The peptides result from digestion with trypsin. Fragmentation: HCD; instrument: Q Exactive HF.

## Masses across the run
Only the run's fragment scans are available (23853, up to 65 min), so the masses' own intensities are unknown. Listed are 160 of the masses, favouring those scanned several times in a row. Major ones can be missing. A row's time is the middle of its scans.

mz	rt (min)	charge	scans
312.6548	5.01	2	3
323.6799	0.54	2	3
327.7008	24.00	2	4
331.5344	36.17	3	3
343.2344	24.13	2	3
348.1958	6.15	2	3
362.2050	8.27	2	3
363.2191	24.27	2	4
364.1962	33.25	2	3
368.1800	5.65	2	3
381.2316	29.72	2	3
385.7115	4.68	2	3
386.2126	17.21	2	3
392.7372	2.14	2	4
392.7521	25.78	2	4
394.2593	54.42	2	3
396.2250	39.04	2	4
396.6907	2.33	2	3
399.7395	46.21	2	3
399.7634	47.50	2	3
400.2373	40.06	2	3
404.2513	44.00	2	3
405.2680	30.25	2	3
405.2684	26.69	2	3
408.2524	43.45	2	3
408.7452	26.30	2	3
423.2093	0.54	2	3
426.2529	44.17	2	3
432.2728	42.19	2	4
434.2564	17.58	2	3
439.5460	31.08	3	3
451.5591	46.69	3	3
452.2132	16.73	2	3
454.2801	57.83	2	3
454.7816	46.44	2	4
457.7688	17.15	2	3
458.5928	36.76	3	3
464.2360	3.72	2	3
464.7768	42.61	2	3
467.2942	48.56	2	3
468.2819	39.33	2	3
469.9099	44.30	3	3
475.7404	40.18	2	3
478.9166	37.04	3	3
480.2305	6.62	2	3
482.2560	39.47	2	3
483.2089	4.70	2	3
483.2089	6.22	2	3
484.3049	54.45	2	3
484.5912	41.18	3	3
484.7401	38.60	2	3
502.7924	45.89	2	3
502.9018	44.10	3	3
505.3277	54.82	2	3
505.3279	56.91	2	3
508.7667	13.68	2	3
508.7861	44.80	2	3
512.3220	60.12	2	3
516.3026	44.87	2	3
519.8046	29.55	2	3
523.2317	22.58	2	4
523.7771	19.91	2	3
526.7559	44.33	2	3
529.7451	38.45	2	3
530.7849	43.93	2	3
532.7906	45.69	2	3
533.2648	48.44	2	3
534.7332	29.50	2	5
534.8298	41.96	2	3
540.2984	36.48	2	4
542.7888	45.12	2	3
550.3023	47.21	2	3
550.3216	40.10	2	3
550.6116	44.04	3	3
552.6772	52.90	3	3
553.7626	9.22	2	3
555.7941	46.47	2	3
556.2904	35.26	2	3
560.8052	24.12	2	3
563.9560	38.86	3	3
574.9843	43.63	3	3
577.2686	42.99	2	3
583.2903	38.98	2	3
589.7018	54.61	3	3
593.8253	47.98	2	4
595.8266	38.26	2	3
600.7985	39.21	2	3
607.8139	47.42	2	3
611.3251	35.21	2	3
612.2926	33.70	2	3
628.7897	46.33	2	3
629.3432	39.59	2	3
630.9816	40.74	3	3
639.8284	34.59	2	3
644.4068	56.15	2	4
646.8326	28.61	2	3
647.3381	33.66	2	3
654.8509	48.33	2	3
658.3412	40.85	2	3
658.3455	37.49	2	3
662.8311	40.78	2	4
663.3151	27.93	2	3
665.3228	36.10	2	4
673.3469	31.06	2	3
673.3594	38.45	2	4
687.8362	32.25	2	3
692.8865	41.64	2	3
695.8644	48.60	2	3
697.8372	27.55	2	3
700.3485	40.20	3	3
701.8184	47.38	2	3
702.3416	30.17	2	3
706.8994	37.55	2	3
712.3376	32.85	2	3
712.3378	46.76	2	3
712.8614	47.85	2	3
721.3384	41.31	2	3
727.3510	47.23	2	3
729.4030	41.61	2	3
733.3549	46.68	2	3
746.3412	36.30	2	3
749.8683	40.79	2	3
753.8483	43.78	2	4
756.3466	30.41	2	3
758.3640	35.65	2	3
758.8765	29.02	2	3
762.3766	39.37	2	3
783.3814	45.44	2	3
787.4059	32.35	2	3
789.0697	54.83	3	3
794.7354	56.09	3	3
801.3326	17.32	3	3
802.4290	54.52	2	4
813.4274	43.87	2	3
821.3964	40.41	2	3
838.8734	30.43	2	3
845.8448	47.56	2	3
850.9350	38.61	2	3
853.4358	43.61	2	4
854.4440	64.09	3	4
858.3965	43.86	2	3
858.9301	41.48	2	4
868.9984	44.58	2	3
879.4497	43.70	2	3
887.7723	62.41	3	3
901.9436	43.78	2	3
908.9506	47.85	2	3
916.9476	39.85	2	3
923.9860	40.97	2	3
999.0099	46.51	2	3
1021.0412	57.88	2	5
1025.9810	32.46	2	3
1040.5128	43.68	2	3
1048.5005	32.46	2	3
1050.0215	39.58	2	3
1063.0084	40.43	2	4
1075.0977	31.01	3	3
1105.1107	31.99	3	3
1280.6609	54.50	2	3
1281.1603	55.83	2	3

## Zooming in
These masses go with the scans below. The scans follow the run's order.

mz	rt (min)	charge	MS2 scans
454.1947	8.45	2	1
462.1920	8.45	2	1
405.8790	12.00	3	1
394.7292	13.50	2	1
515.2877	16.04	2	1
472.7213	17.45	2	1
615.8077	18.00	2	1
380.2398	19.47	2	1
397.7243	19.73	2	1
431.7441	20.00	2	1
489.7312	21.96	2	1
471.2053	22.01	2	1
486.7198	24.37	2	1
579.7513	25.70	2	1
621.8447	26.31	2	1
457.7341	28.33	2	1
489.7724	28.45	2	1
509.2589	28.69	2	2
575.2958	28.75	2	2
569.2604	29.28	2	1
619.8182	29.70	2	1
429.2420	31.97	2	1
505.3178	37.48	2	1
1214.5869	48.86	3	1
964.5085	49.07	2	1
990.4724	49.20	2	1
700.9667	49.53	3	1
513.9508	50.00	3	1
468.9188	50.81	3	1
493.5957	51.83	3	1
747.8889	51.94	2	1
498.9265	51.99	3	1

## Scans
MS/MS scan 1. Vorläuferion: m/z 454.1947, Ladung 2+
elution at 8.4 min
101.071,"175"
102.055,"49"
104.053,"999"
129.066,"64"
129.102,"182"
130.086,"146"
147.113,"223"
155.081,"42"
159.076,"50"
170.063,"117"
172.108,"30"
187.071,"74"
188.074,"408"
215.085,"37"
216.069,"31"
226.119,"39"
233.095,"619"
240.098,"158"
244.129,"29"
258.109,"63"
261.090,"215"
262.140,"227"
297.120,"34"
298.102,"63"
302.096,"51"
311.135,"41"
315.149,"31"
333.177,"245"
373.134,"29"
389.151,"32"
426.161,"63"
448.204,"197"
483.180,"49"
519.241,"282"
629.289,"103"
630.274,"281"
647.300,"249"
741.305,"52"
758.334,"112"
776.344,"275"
Peptide: MEQADADK
Probability: 0.99
Peak annotations:
101.071,immonium Q
102.055,immonium E
104.053,immonium M
129.102,y1-H2O
130.086,y1-NH3
147.113,y1
159.076,int. AD-CO
187.071,int. AD
233.095,a2
240.098,int. EQ-H2O
244.129,y2-H2O
258.109,int. EQ
261.090,b2
262.140,y2
302.096,int. DAD
315.149,y6-H2O++
333.177,y3
373.134,int. ADAD
389.151,b3
448.204,y4
519.241,y5
629.289,y6-H2O
630.274,y6-NH3
647.300,y6
758.334,y7-H2O
776.344,y7

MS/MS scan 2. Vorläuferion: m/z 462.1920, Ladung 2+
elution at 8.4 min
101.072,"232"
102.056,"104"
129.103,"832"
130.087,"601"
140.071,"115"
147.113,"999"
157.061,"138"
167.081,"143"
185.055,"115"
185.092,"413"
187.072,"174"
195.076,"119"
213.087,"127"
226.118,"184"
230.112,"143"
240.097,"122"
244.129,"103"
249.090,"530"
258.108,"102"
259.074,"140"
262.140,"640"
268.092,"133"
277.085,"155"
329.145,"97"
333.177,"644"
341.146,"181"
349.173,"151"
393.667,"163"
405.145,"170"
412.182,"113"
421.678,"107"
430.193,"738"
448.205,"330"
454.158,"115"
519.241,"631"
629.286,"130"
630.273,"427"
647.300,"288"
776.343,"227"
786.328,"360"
Against scan 1, the neutral mass is about 15.99 Da heavier. Shared peaks include that scan's y1, y2, y3, y4, y5, y6 and y7. Moved by the same mass: that scan's b2 to 277.085, b3 to 405.145.
Peptide: M[+15.9949]EQADADK
Probability: 0.99
Peak annotations:
101.072,immonium Q
102.056,immonium E
129.103,y1-H2O
130.087,y1-NH3
147.113,y1
187.072,int. AD
213.087,b2-CH4SO
230.112,int. EQ-CO
240.097,int. EQ-H2O
244.129,y2-H2O
249.090,a2
258.108,int. EQ
259.074,b2-H2O
262.140,y2
277.085,b2
329.145,int. EQA
333.177,y3
341.146,b3-CH4SO
405.145,b3
412.182,b4-CH4SO
430.193,y4-H2O
448.205,y4
519.241,y5
629.286,y6-H2O
630.273,y6-NH3
647.300,y6
776.343,y7

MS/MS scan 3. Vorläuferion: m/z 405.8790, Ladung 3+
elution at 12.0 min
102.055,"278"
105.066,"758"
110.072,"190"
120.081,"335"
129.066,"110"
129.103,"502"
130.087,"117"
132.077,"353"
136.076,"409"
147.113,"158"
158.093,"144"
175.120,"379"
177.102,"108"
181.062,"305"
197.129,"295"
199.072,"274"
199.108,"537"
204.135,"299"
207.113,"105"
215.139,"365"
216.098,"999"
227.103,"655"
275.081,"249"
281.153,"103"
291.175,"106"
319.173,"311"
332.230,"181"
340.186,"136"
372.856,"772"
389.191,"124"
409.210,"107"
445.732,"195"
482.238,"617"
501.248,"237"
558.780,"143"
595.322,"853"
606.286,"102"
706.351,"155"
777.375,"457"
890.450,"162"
Peptide: VPEISENDKGK
Probability: 0.99
Peak annotations:
102.055,immonium E
129.103,y1-H2O
130.087,y1-NH3
147.113,y1
197.129,b2
204.135,y2
281.153,y5++
332.230,y3
372.856,y10+++
389.191,y7++
445.732,y8++
501.248,y9-H2O++
558.780,y10++
777.375,y7

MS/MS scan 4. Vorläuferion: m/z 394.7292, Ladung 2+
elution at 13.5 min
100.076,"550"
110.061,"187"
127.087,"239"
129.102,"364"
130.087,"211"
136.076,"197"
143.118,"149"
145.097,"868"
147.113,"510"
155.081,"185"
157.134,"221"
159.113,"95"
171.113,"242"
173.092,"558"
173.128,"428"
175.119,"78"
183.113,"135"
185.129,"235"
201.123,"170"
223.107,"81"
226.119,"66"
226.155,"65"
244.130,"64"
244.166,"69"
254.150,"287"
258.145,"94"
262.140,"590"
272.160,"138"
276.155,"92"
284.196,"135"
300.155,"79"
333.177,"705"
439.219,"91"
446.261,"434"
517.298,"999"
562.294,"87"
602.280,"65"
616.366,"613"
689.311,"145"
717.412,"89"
Peptide: ATVAIADK
Probability: 0.99
Peak annotations:
129.102,y1-H2O
130.087,y1-NH3
143.118,int. VA-CO
145.097,a2
147.113,y1
155.081,b2-H2O
157.134,int. AI-CO
171.113,int. VA
173.092,b2
173.128,int. TV-CO
183.113,int. TV-H2O
185.129,int. AI
201.123,int. TV
244.130,y2-H2O
244.166,a3
254.150,b3-H2O
262.140,y2
272.160,b3
284.196,int. VAI
300.155,int. IAD
333.177,y3
446.261,y4
517.298,y5
616.366,y6
717.412,y7

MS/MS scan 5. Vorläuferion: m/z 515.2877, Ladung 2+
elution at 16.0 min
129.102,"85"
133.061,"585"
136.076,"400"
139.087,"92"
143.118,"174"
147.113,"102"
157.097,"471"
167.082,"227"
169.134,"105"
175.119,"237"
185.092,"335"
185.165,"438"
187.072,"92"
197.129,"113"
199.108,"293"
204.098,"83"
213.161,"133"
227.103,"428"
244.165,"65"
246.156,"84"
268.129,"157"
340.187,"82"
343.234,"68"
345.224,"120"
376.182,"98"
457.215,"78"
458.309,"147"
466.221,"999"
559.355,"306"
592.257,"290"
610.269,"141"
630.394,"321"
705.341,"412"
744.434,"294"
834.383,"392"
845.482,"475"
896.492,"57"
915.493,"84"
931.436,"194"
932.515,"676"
Peptide: PSTNATLVAR
Probability: 0.99
Peak annotations:
157.097,a2
167.082,b2-H2O
175.119,y1
185.092,b2
246.156,y2
268.129,b3-H2O
345.224,y3
458.309,y4
559.355,y5
630.394,y6
744.434,y7
845.482,y8
915.493,y9-NH3
932.515,y9

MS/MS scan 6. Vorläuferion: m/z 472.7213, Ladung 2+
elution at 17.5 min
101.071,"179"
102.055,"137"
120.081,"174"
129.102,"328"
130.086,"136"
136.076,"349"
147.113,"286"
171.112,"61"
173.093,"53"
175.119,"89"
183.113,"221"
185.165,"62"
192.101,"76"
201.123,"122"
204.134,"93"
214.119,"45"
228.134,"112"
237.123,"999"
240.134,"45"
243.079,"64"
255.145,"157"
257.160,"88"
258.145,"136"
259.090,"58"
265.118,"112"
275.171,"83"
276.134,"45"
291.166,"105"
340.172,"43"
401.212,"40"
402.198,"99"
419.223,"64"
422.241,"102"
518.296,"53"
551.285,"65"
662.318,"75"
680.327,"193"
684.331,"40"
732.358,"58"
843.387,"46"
Peptide: TYEEFQK
Probability: 0.99
Peak annotations:
101.071,immonium Q
102.055,immonium E
120.081,immonium F
129.102,y1-H2O
130.086,y1-NH3
136.076,immonium Y
147.113,y1
237.123,a2
257.160,y2-H2O
258.145,y2-NH3
265.118,b2
275.171,y2
276.134,int. FQ
422.241,y3
551.285,y4
662.318,y5-H2O
680.327,y5
843.387,y6

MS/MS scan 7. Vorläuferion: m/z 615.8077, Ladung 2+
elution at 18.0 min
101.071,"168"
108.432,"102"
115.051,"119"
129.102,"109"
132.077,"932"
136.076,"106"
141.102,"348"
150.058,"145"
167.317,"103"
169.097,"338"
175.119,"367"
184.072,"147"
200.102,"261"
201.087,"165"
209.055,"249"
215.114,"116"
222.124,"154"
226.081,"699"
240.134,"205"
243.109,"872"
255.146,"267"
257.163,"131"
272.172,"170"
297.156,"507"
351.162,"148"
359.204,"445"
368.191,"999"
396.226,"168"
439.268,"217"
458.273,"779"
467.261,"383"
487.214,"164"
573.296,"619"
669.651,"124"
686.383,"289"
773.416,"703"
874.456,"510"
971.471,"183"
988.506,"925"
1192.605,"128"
Peptide: NQNTSLDVSPR
Probability: 0.99
Peak annotations:
101.071,immonium Q
175.119,y1
215.114,a2
226.081,b2-NH3
243.109,b2
255.146,y2-NH3
272.172,y2
359.204,y3
458.273,y4
573.296,y5
686.383,y6
773.416,y7
874.456,y8
971.471,y9-NH3
988.506,y9

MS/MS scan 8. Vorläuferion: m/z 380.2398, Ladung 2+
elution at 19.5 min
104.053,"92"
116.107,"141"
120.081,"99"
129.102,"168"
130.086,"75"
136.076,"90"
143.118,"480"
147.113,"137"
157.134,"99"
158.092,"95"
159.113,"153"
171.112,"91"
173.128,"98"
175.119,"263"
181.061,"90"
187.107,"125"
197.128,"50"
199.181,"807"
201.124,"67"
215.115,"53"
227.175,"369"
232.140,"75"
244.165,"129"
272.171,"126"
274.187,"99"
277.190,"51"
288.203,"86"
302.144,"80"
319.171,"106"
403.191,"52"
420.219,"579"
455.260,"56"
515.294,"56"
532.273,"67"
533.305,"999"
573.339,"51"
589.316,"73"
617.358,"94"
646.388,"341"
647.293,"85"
Peptide: LLITSGR
Probability: 0.99
Peak annotations:
158.092,y1-NH3
175.119,y1
199.181,a2
215.115,y2-NH3
227.175,b2
232.140,y2
302.144,y3-NH3
319.171,y3
403.191,y4-NH3
420.219,y4
515.294,y5-H2O
533.305,y5
646.388,y6

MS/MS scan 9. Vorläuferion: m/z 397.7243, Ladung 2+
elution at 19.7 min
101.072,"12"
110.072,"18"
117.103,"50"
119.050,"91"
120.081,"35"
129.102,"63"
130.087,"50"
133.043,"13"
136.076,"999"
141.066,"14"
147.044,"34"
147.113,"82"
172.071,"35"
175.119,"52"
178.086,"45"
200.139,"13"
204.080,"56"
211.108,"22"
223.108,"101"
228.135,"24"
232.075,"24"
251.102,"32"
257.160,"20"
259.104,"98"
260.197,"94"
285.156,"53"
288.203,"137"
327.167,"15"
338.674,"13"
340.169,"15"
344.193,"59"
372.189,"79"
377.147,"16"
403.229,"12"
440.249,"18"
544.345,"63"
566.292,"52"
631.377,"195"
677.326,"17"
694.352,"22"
Peptide: YSGNILK
Probability: 0.95
Peak annotations:
129.102,y1-H2O
130.087,y1-NH3
136.076,immonium Y
147.113,y1
172.071,int. GN
200.139,int. NI-CO
223.108,a2
228.135,int. NI
251.102,b2
259.104,int. SGN
260.197,y2
285.156,int. GNI
372.189,int. SGNI
544.345,y5
631.377,y6

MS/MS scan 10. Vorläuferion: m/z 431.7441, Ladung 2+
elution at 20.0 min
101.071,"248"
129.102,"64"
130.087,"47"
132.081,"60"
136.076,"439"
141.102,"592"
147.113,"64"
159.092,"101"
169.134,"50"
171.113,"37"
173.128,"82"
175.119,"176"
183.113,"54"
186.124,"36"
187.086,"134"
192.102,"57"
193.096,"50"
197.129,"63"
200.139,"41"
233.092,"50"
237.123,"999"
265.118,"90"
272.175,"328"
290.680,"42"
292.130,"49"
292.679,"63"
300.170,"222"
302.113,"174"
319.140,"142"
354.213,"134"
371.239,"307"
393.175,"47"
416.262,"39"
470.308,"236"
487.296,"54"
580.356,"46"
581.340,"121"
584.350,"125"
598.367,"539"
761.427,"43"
Peptide: TYQVPVR
Probability: 0.99
Peak annotations:
101.071,immonium Q
136.076,immonium Y
169.134,int. VP-CO
175.119,y1
197.129,int. VP
237.123,a2
265.118,b2
292.130,int. YQ
354.213,y3-NH3
371.239,y3
393.175,b3
470.308,y4
581.340,y5-NH3
598.367,y5
761.427,y6

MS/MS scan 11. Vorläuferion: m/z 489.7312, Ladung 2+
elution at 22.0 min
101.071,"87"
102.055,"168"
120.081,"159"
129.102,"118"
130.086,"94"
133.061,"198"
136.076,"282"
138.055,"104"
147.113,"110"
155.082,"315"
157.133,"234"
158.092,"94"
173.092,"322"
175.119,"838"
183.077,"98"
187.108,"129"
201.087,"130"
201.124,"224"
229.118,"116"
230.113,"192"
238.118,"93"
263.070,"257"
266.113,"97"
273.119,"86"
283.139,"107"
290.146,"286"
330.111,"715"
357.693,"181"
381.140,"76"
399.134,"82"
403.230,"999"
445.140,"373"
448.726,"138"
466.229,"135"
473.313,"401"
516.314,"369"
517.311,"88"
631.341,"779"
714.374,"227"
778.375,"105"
Peptide: EAM[+15.9949]DILDR
Probability: 0.99
Peak annotations:
102.055,a1
158.092,y1-NH3
173.092,a2
175.119,y1
183.077,b2-H2O
201.087,b2
201.124,int. DI-CO
229.118,int. DI
263.070,int. M[+15.9949]D
273.119,y2-NH3
290.146,y2
330.111,b3-H2O
403.230,y3
445.140,b4-H2O
516.314,y4
631.341,y5
714.374,y6-CH4SO
778.375,y6

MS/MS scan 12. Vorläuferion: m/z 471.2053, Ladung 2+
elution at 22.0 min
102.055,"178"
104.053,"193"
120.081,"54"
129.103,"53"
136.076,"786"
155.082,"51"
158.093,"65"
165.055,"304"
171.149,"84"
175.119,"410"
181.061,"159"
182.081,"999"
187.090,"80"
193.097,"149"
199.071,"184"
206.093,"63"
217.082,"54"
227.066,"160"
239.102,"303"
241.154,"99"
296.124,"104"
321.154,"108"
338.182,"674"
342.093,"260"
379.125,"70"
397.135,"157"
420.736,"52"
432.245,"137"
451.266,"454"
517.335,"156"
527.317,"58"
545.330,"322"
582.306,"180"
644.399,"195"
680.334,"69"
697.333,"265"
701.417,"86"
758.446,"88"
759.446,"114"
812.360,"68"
Peptide: EDDMIYR
Probability: 0.99
Peak annotations:
102.055,a1
104.053,immonium M
136.076,immonium Y
158.093,y1-NH3
175.119,y1
217.082,a2
227.066,b2-H2O
321.154,y2-NH3
338.182,y2
342.093,b3-H2O
451.266,y3
582.306,y4
697.333,y5
812.360,y6

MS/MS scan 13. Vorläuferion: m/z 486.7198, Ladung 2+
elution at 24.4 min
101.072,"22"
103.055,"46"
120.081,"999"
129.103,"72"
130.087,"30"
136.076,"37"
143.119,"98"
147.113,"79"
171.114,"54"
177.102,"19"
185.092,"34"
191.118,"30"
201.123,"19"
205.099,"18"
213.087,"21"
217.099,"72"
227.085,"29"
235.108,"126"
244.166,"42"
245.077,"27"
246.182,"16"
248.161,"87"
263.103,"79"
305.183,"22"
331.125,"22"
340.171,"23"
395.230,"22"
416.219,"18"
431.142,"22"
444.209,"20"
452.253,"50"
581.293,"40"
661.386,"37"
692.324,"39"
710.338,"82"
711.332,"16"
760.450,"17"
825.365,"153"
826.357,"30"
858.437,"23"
Peptide: FDEEGFTK
Probability: 0.99
Peak annotations:
120.081,immonium F
129.103,y1-H2O
130.087,y1-NH3
147.113,y1
177.102,int. GF-CO
205.099,int. GF
235.108,a2
245.077,int. DE
248.161,y2
263.103,b2
395.230,y3
431.142,int. DEEG
452.253,y4
581.293,y5
692.324,y6-H2O
710.338,y6
825.365,y7

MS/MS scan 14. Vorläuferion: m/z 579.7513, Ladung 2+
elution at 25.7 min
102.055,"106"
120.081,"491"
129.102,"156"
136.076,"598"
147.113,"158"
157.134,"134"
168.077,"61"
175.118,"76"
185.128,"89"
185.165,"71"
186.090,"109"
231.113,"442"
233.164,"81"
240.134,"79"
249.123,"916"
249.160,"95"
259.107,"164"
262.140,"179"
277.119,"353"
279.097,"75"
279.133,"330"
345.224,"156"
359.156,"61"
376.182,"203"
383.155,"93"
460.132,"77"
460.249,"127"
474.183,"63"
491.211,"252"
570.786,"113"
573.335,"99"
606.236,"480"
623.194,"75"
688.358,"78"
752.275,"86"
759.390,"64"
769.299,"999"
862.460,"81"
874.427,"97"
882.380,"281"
Peptide: EFIYDDNDK
Probability: 0.99
Peak annotations:
102.055,a1
120.081,immonium F
129.102,y1-H2O
136.076,immonium Y
147.113,y1
249.123,a2
259.107,b2-H2O
262.140,y2
277.119,b2
279.097,int. YD
359.156,y3-NH3
376.182,y3
460.132,int. DDND
474.183,y4-NH3
491.211,y4
606.236,y5
752.275,y6-NH3
769.299,y6
882.380,y7

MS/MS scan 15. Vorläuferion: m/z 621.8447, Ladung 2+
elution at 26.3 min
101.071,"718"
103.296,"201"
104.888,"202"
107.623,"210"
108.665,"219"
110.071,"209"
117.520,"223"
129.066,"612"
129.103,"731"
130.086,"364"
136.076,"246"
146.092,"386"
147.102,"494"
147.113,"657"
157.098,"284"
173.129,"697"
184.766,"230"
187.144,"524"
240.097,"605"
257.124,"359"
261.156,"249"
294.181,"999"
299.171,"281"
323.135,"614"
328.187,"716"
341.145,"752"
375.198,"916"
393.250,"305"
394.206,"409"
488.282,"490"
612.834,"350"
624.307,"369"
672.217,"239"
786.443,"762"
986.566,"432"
Peptide: QQTVGQILNNK
Probability: 0.99
Peak annotations:
101.071,a1
129.103,y1-H2O
130.086,y1-NH3
147.113,y1
157.098,int. VG
240.097,b2-NH3
257.124,b2
261.156,y2
299.171,int. GQI
341.145,b3-NH3
375.198,y3
488.282,y4
612.834,prec-H2O++
624.307,b6-H2O
786.443,y7
986.566,y9

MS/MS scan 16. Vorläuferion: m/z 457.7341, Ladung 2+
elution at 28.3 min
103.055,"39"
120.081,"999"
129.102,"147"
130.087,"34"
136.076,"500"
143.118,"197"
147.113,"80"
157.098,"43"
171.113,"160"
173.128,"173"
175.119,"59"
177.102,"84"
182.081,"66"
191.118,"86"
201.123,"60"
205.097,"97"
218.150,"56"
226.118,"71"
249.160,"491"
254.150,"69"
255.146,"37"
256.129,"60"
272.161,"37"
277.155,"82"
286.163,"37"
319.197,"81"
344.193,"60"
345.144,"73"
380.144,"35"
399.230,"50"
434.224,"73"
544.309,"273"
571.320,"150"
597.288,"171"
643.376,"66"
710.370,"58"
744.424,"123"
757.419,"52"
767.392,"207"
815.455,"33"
Peptide: FGIYDTAK
Probability: 0.99
Peak annotations:
120.081,immonium F
129.102,y1-H2O
130.087,y1-NH3
136.076,immonium Y
143.118,int. GI-CO
147.113,y1
171.113,int. GI
177.102,a2
201.123,y2-NH3
205.097,b2
218.150,y2
249.160,int. IY-CO
277.155,int. IY
319.197,y3
380.144,int. YDT
434.224,y4
597.288,y5
710.370,y6
767.392,y7

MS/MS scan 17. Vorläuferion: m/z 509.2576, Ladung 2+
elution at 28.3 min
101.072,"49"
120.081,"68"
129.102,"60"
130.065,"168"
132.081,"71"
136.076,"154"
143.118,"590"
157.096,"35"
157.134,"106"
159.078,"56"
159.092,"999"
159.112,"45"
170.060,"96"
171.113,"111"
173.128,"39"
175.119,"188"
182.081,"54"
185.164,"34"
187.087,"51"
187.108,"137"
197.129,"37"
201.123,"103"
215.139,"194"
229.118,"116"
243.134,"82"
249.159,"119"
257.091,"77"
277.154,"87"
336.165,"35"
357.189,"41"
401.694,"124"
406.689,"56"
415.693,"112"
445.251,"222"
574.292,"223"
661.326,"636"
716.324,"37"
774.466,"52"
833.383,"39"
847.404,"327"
Peptide: GIWSEGNVR
Probability: 0.98
Peak annotations:
143.118,a2
159.092,immonium W
171.113,b2
175.119,y1
357.189,b3
415.693,y7-NH3++
445.251,y4
574.292,y5
661.326,y6
847.404,y7

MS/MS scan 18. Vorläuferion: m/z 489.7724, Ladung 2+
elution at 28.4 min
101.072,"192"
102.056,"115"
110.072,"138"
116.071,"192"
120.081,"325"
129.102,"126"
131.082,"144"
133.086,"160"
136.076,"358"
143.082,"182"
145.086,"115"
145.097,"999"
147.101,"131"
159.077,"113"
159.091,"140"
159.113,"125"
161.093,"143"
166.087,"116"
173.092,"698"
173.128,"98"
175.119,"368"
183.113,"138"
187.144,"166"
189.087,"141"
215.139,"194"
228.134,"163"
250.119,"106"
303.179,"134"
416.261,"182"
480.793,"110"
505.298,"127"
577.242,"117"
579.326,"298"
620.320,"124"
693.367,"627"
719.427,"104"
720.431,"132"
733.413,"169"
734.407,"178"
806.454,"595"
Peptide: TALNYLQR
Probability: 0.99
Peak annotations:
101.072,immonium Q
136.076,immonium Y
145.097,a2
173.092,b2
175.119,y1
228.134,int. LN
303.179,y2
416.261,y3
579.326,y4
693.367,y5
806.454,y6

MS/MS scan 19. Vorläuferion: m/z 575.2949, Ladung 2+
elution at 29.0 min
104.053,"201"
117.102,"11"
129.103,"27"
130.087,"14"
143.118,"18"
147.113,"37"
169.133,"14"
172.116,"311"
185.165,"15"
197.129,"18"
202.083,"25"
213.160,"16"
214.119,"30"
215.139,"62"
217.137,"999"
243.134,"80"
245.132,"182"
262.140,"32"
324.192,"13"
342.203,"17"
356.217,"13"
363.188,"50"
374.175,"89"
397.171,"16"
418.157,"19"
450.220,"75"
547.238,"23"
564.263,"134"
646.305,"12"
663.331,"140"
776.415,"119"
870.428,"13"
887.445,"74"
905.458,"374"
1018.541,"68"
Peptide: MIELVNSTDK
Probability: 0.99
Peak annotations:
104.053,immonium M
129.103,y1-H2O
130.087,y1-NH3
147.113,y1
185.165,int. LV-CO
202.083,int. NS
213.160,int. LV
214.119,int. VN
215.139,int. IE-CO
217.137,a2
243.134,int. IE
245.132,b2
262.140,y2
324.192,int. ELV-H2O
342.203,int. ELV
356.217,int. IEL
363.188,y3
374.175,b3
418.157,int. NSTD
450.220,y4
547.238,y5-NH3
564.263,y5
646.305,y6-NH3
663.331,y6
776.415,y7
887.445,y8-H2O
905.458,y8
1018.541,y9

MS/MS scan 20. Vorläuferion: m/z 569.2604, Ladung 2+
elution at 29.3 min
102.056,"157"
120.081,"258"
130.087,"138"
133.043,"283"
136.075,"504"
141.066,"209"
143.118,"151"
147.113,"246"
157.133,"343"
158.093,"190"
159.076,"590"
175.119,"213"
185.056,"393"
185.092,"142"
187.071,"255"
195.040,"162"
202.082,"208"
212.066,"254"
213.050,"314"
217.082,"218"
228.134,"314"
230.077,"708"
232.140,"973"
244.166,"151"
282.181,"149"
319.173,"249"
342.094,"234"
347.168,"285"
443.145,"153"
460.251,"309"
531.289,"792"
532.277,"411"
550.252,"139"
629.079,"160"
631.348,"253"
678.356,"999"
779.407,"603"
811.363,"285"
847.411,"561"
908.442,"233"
Peptide: DNETFALDGR
Probability: 0.99
Peak annotations:
102.056,immonium E
120.081,immonium F
158.093,y1-NH3
175.119,y1
202.082,a2
212.066,b2-H2O
213.050,b2-NH3
230.077,b2
232.140,y2
342.094,b3-NH3
347.168,y3
443.145,b4-NH3
460.251,y4
531.289,y5
678.356,y6
779.407,y7
908.442,y8

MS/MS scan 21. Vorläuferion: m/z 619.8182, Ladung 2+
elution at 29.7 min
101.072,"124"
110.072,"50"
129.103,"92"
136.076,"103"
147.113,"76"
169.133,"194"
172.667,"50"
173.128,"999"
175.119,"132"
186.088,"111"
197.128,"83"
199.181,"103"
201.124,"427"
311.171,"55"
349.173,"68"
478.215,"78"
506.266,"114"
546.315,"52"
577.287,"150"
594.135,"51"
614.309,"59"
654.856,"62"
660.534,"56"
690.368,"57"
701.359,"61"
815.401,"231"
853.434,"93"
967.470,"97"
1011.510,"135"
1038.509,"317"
Peptide: TVANYLVESDK
Probability: 0.99
Peak annotations:
129.103,y1-H2O
136.076,immonium Y
147.113,y1
173.128,a2
186.088,int. AN
201.124,b2
349.173,y3
478.215,y4
577.287,y5
690.368,y6
853.434,y7
967.470,y8
1038.509,y9

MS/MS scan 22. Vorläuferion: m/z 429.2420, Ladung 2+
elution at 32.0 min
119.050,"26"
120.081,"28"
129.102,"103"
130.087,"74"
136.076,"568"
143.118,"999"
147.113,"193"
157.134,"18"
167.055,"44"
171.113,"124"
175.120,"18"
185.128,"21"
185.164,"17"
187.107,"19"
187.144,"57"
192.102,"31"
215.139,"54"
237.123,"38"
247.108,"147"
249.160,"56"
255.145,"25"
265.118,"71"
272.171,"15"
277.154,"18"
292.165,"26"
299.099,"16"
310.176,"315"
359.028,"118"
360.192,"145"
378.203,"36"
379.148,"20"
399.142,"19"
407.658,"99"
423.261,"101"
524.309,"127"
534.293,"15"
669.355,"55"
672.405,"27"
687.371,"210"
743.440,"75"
Peptide: GLYTLYK
Probability: 0.99
Peak annotations:
129.102,y1-H2O
130.087,y1-NH3
136.076,immonium Y
143.118,a2
147.113,y1
171.113,b2
187.144,int. TL-CO
215.139,int. TL
237.123,int. YT-CO
247.108,int. YT-H2O
249.160,int. LY-CO
265.118,int. YT
277.154,int. LY
292.165,y2-H2O
310.176,y2
360.192,int. LYT-H2O
378.203,int. LYT
423.261,y3
524.309,y4
669.355,y5-H2O
687.371,y5

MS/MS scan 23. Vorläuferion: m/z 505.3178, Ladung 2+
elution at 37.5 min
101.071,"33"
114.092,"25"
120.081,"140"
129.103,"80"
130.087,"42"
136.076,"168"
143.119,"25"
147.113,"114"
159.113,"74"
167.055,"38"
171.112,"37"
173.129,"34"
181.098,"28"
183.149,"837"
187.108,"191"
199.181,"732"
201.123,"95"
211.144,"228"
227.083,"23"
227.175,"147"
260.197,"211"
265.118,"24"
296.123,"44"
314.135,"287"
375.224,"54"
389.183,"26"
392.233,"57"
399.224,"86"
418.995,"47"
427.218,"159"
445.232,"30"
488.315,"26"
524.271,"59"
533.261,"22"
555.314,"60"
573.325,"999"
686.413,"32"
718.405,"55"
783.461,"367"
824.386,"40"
Peptide: IIPIPTDIK
Probability: 0.99
Peak annotations:
129.103,y1-H2O
130.087,y1-NH3
147.113,y1
183.149,int. IP-CO
199.181,a2
211.144,int. IP
227.175,b2
260.197,y2
296.123,int. PTD-H2O
314.135,int. PTD
375.224,y3
392.233,y7++
427.218,int. IPTD
524.271,int. PIPTD
555.314,y5-H2O
573.325,y5
686.413,y6
783.461,y7

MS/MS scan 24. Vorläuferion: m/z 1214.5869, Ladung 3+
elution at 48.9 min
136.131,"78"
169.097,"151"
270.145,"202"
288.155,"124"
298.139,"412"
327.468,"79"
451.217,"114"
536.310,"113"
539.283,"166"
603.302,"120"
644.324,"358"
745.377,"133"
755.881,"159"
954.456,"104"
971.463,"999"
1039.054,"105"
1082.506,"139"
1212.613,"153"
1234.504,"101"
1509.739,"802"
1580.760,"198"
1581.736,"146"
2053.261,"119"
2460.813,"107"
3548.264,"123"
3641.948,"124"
Peptide: STVYLGTAEAAAEQQVEQNAAPAEIQPETPEEAAK
Probability: 0.60
Peak annotations:
169.097,int. AP
270.145,b3-H2O
288.155,b3
298.139,int. PAE
451.217,b4
539.283,int. PAEIQ
644.324,y6
745.377,y7
971.463,y9
1082.506,y10-NH3
1212.613,y11
1509.739,y14
1580.760,y15

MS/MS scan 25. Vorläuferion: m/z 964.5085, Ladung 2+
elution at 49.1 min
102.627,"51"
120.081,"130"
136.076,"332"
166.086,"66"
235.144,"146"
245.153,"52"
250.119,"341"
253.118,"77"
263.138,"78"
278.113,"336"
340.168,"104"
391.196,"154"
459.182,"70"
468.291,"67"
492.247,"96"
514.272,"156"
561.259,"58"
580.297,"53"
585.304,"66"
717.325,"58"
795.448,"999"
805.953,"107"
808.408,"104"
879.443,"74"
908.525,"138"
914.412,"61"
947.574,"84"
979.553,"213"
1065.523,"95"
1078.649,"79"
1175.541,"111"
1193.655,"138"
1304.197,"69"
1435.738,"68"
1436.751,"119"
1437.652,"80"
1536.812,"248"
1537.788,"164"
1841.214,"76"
Peptide: NYITNQDVAIPLAGPANR isolated at M+1
Probability: 0.99
Peak annotations:
136.076,immonium Y
250.119,a2
278.113,b2
391.196,b3
459.182,int. TNQD
492.247,b4
514.272,y5
585.304,y6
717.325,b6-NH3
795.448,y8
908.525,y9
979.553,y10
1078.649,y11
1193.655,y12
1435.738,y14
1436.751,y14 13C
1536.812,y15

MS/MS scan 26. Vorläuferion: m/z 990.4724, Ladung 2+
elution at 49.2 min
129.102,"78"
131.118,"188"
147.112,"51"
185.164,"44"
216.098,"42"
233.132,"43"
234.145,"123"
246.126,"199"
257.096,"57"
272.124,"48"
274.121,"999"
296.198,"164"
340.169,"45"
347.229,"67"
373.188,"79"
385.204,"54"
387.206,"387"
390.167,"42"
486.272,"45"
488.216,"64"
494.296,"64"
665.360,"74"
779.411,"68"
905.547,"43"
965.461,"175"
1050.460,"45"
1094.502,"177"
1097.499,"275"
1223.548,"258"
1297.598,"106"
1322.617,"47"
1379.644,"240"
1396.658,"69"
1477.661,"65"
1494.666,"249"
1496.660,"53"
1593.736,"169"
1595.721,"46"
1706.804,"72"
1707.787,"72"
Peptide: IC[+57.0215]IVDGVEEGENGNFLSK
Probability: 0.99
Peak annotations:
129.102,y1-H2O
147.112,y1
234.145,y2
246.126,a2
272.124,int. VDG
274.121,b2
347.229,y3
373.188,int. C[+57.0215]IV
385.204,int. IVDG
387.206,b3
486.272,b4
488.216,int. C[+57.0215]IVD
494.296,y4
665.360,y6
779.411,y7
965.461,y9
1094.502,y10
1223.548,y11
1322.617,y12
1379.644,y13
1494.666,y14
1593.736,y15
1706.804,y16

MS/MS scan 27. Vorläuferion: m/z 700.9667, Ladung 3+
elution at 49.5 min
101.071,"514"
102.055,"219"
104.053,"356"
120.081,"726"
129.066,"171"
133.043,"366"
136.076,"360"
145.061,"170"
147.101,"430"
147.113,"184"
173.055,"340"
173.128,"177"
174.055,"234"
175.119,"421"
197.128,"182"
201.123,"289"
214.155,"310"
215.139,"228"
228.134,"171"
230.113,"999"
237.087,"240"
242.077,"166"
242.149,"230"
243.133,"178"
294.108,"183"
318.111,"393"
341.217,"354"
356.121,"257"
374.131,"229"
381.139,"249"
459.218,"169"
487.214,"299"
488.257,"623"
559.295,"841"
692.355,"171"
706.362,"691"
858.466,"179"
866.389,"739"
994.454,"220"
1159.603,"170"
Peptide: DGSNIMADMATQC[+57.0215]FAGNAAR
Probability: 0.90
Peak annotations:
101.071,immonium Q
104.053,immonium M
120.081,immonium F
129.066,int. AG
133.043,immonium C(cam)
145.061,a2
173.055,b2
175.119,y1
228.134,int. NI
230.113,int. TQ
242.077,b3-H2O
318.111,int. MAD
356.121,b4-H2O
374.131,b4
459.218,a5
487.214,b5
488.257,y5
559.295,y6
706.362,y7
866.389,y8
994.454,y9

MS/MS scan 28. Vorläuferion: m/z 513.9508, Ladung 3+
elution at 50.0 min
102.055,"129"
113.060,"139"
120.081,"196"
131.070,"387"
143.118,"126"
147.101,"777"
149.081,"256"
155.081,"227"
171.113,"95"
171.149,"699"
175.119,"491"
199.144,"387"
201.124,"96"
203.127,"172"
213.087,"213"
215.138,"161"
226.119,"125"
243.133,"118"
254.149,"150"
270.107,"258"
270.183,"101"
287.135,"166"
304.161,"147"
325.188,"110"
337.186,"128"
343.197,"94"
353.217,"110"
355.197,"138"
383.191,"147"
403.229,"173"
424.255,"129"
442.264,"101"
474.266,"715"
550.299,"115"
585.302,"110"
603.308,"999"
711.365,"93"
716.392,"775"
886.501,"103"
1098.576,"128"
Peptide: VVATAPDGIIEAVER
Probability: 0.99
Peak annotations:
102.055,immonium E
143.118,int. VA-CO
171.113,int. VA
171.149,a2
175.119,y1
199.144,b2
213.087,int. PD
215.138,int. IE-CO
243.133,int. IE
270.107,int. PDG
270.183,b3
287.135,y2-NH3
304.161,y2
343.197,int. VATA
353.217,b4-H2O
383.191,int. PDGI
403.229,y3
424.255,b5-H2O
442.264,b5
474.266,y4
603.308,y5
711.365,b8
716.392,y6
886.501,y8
1098.576,y10

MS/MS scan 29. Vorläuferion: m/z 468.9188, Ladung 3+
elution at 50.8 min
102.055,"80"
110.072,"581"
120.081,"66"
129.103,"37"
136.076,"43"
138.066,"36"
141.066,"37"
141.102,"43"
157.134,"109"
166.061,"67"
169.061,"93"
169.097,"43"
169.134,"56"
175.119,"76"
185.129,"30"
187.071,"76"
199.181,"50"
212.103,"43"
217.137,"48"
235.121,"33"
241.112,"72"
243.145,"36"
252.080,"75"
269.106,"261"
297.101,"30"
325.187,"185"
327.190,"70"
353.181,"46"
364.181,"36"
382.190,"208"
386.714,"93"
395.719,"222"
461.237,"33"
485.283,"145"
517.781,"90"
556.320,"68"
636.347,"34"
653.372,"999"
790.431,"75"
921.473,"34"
Peptide: EGAIIMHPAPVNR
Probability: 0.99
Peak annotations:
102.055,a1
110.072,immonium H
141.102,int. PA-CO
157.134,int. AI-CO
169.061,b2-H2O
169.097,int. PA
175.119,y1
185.129,int. AI
187.071,b2
241.112,int. MH-CO
243.145,y4++
269.106,int. MH
327.190,y6++
353.181,b4-H2O
382.190,int. IMH
395.719,y7++
461.237,y8++
485.283,y4
517.781,y9++
556.320,y5
636.347,y6-NH3
653.372,y6
790.431,y7
921.473,y8

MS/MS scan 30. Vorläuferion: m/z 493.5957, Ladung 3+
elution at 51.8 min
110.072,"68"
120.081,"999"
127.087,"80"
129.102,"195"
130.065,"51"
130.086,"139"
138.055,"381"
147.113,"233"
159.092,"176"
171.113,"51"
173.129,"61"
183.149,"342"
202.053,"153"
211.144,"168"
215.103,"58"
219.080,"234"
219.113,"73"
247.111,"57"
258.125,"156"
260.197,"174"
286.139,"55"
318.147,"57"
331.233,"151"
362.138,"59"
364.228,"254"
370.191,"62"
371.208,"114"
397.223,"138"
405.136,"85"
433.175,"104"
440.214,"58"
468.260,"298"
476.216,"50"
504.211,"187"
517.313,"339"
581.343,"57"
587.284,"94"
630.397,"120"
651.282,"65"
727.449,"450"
Peptide: AM[+15.9949]VDAFTPIWALK
Probability: 0.99
Peak annotations:
120.081,immonium F
129.102,y1-H2O
130.086,y1-NH3
147.113,y1
159.092,immonium W
183.149,int. PI-CO
211.144,int. PI
215.103,int. VD
219.080,b2
219.113,int. AF
247.111,int. M[+15.9949]V
258.125,int. WA
260.197,y2
286.139,int. VDA
318.147,b3
331.233,y3
362.138,int. M[+15.9949]VD
364.228,y6++
371.208,int. IWA
397.223,int. PIW
433.175,b4
440.214,b5-CH4SO
468.260,int. PIWA
476.216,a5
504.211,b5
517.313,y4
581.343,int. PIWAL
587.284,b6-CH4SO
630.397,y5
651.282,b6
727.449,y6

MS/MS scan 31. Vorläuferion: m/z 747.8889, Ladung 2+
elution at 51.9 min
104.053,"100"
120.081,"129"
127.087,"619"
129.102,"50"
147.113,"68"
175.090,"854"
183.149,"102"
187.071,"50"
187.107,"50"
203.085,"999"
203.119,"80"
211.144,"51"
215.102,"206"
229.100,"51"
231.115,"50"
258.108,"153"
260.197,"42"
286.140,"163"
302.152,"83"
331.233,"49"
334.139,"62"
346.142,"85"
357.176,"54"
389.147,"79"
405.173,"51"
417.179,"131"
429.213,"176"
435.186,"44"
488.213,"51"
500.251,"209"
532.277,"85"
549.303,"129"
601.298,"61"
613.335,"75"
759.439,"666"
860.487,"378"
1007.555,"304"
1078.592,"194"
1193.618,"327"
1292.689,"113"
Against scan 30, the neutral mass is about 16.00 Da heavier. Recurring here: that scan's y1, y2 and y3.
Peptide: AMVDAFTPIW[+31.9898]ALK
Probability: 0.90
Peak annotations:
104.053,immonium M
120.081,immonium F
129.102,y1-H2O
147.113,y1
175.090,a2
183.149,int. PI-CO
187.071,int. DA
187.107,int. VD-CO
203.085,b2
203.119,int. MV-CO
211.144,int. PI
215.102,int. VD
231.115,int. MV
260.197,y2
286.140,int. VDA
302.152,b3
331.233,y3
334.139,int. DAF
346.142,int. MVD
417.179,b4
429.213,int. PIW[+31.9898]
435.186,int. DAFT
488.213,b5
500.251,int. PIW[+31.9898]A
532.277,y4-NH3
549.303,y4
613.335,int. PIW[+31.9898]AL
759.439,y6
860.487,y7
1007.555,y8
1078.592,y9
1193.618,y10
1292.689,y11

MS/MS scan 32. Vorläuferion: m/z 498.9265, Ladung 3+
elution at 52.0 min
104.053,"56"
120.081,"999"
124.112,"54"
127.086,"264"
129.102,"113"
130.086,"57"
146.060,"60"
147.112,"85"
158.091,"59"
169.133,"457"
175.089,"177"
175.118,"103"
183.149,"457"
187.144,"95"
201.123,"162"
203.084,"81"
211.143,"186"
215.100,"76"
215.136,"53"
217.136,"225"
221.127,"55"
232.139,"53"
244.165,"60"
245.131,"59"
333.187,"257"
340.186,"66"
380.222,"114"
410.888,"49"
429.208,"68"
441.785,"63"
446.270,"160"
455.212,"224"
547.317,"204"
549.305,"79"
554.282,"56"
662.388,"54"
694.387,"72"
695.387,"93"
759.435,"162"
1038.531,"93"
Peptide: AMVDAFTPIW[+31.9898]ALK
Probability: 0.40
Peak annotations:
104.053,immonium M
120.081,immonium F
129.102,y1-H2O
130.086,y1-NH3
147.112,y1
175.089,a2
203.084,b2
380.222,y6++
549.305,y4
662.388,y5
759.435,y6

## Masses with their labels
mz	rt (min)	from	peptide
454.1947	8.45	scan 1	MEQADADK
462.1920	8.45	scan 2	M[+15.9949]EQADADK
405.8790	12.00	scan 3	VPEISENDKGK
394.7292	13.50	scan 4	ATVAIADK
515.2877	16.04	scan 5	PSTNATLVAR
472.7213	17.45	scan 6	TYEEFQK
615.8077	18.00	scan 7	NQNTSLDVSPR
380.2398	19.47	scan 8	LLITSGR
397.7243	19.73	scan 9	YSGNILK
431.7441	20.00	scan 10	TYQVPVR
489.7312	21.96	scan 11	EAM[+15.9949]DILDR
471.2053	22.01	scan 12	EDDMIYR
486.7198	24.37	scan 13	FDEEGFTK
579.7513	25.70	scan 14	EFIYDDNDK
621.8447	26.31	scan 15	QQTVGQILNNK
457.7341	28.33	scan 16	FGIYDTAK
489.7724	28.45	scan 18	TALNYLQR
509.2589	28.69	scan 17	GIWSEGNVR
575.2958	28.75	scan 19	MIELVNSTDK
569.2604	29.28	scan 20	DNETFALDGR
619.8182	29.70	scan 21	TVANYLVESDK
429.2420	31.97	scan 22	GLYTLYK
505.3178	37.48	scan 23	IIPIPTDIK
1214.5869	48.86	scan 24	STVYLGTAEAAAEQQVEQNAAPAEIQPETPEEAAK (uncertain)
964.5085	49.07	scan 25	NYITNQDVAIPLAGPANR isolated at M+1
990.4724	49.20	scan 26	IC[+57.0215]IVDGVEEGENGNFLSK
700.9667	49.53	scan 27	DGSNIMADMATQC[+57.0215]FAGNAAR
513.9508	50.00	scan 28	VVATAPDGIIEAVER
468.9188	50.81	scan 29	EGAIIMHPAPVNR
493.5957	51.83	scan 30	AM[+15.9949]VDAFTPIWALK
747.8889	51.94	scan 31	AMVDAFTPIW[+31.9898]ALK
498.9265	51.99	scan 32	AMVDAFTPIW[+31.9898]ALK (only a guess)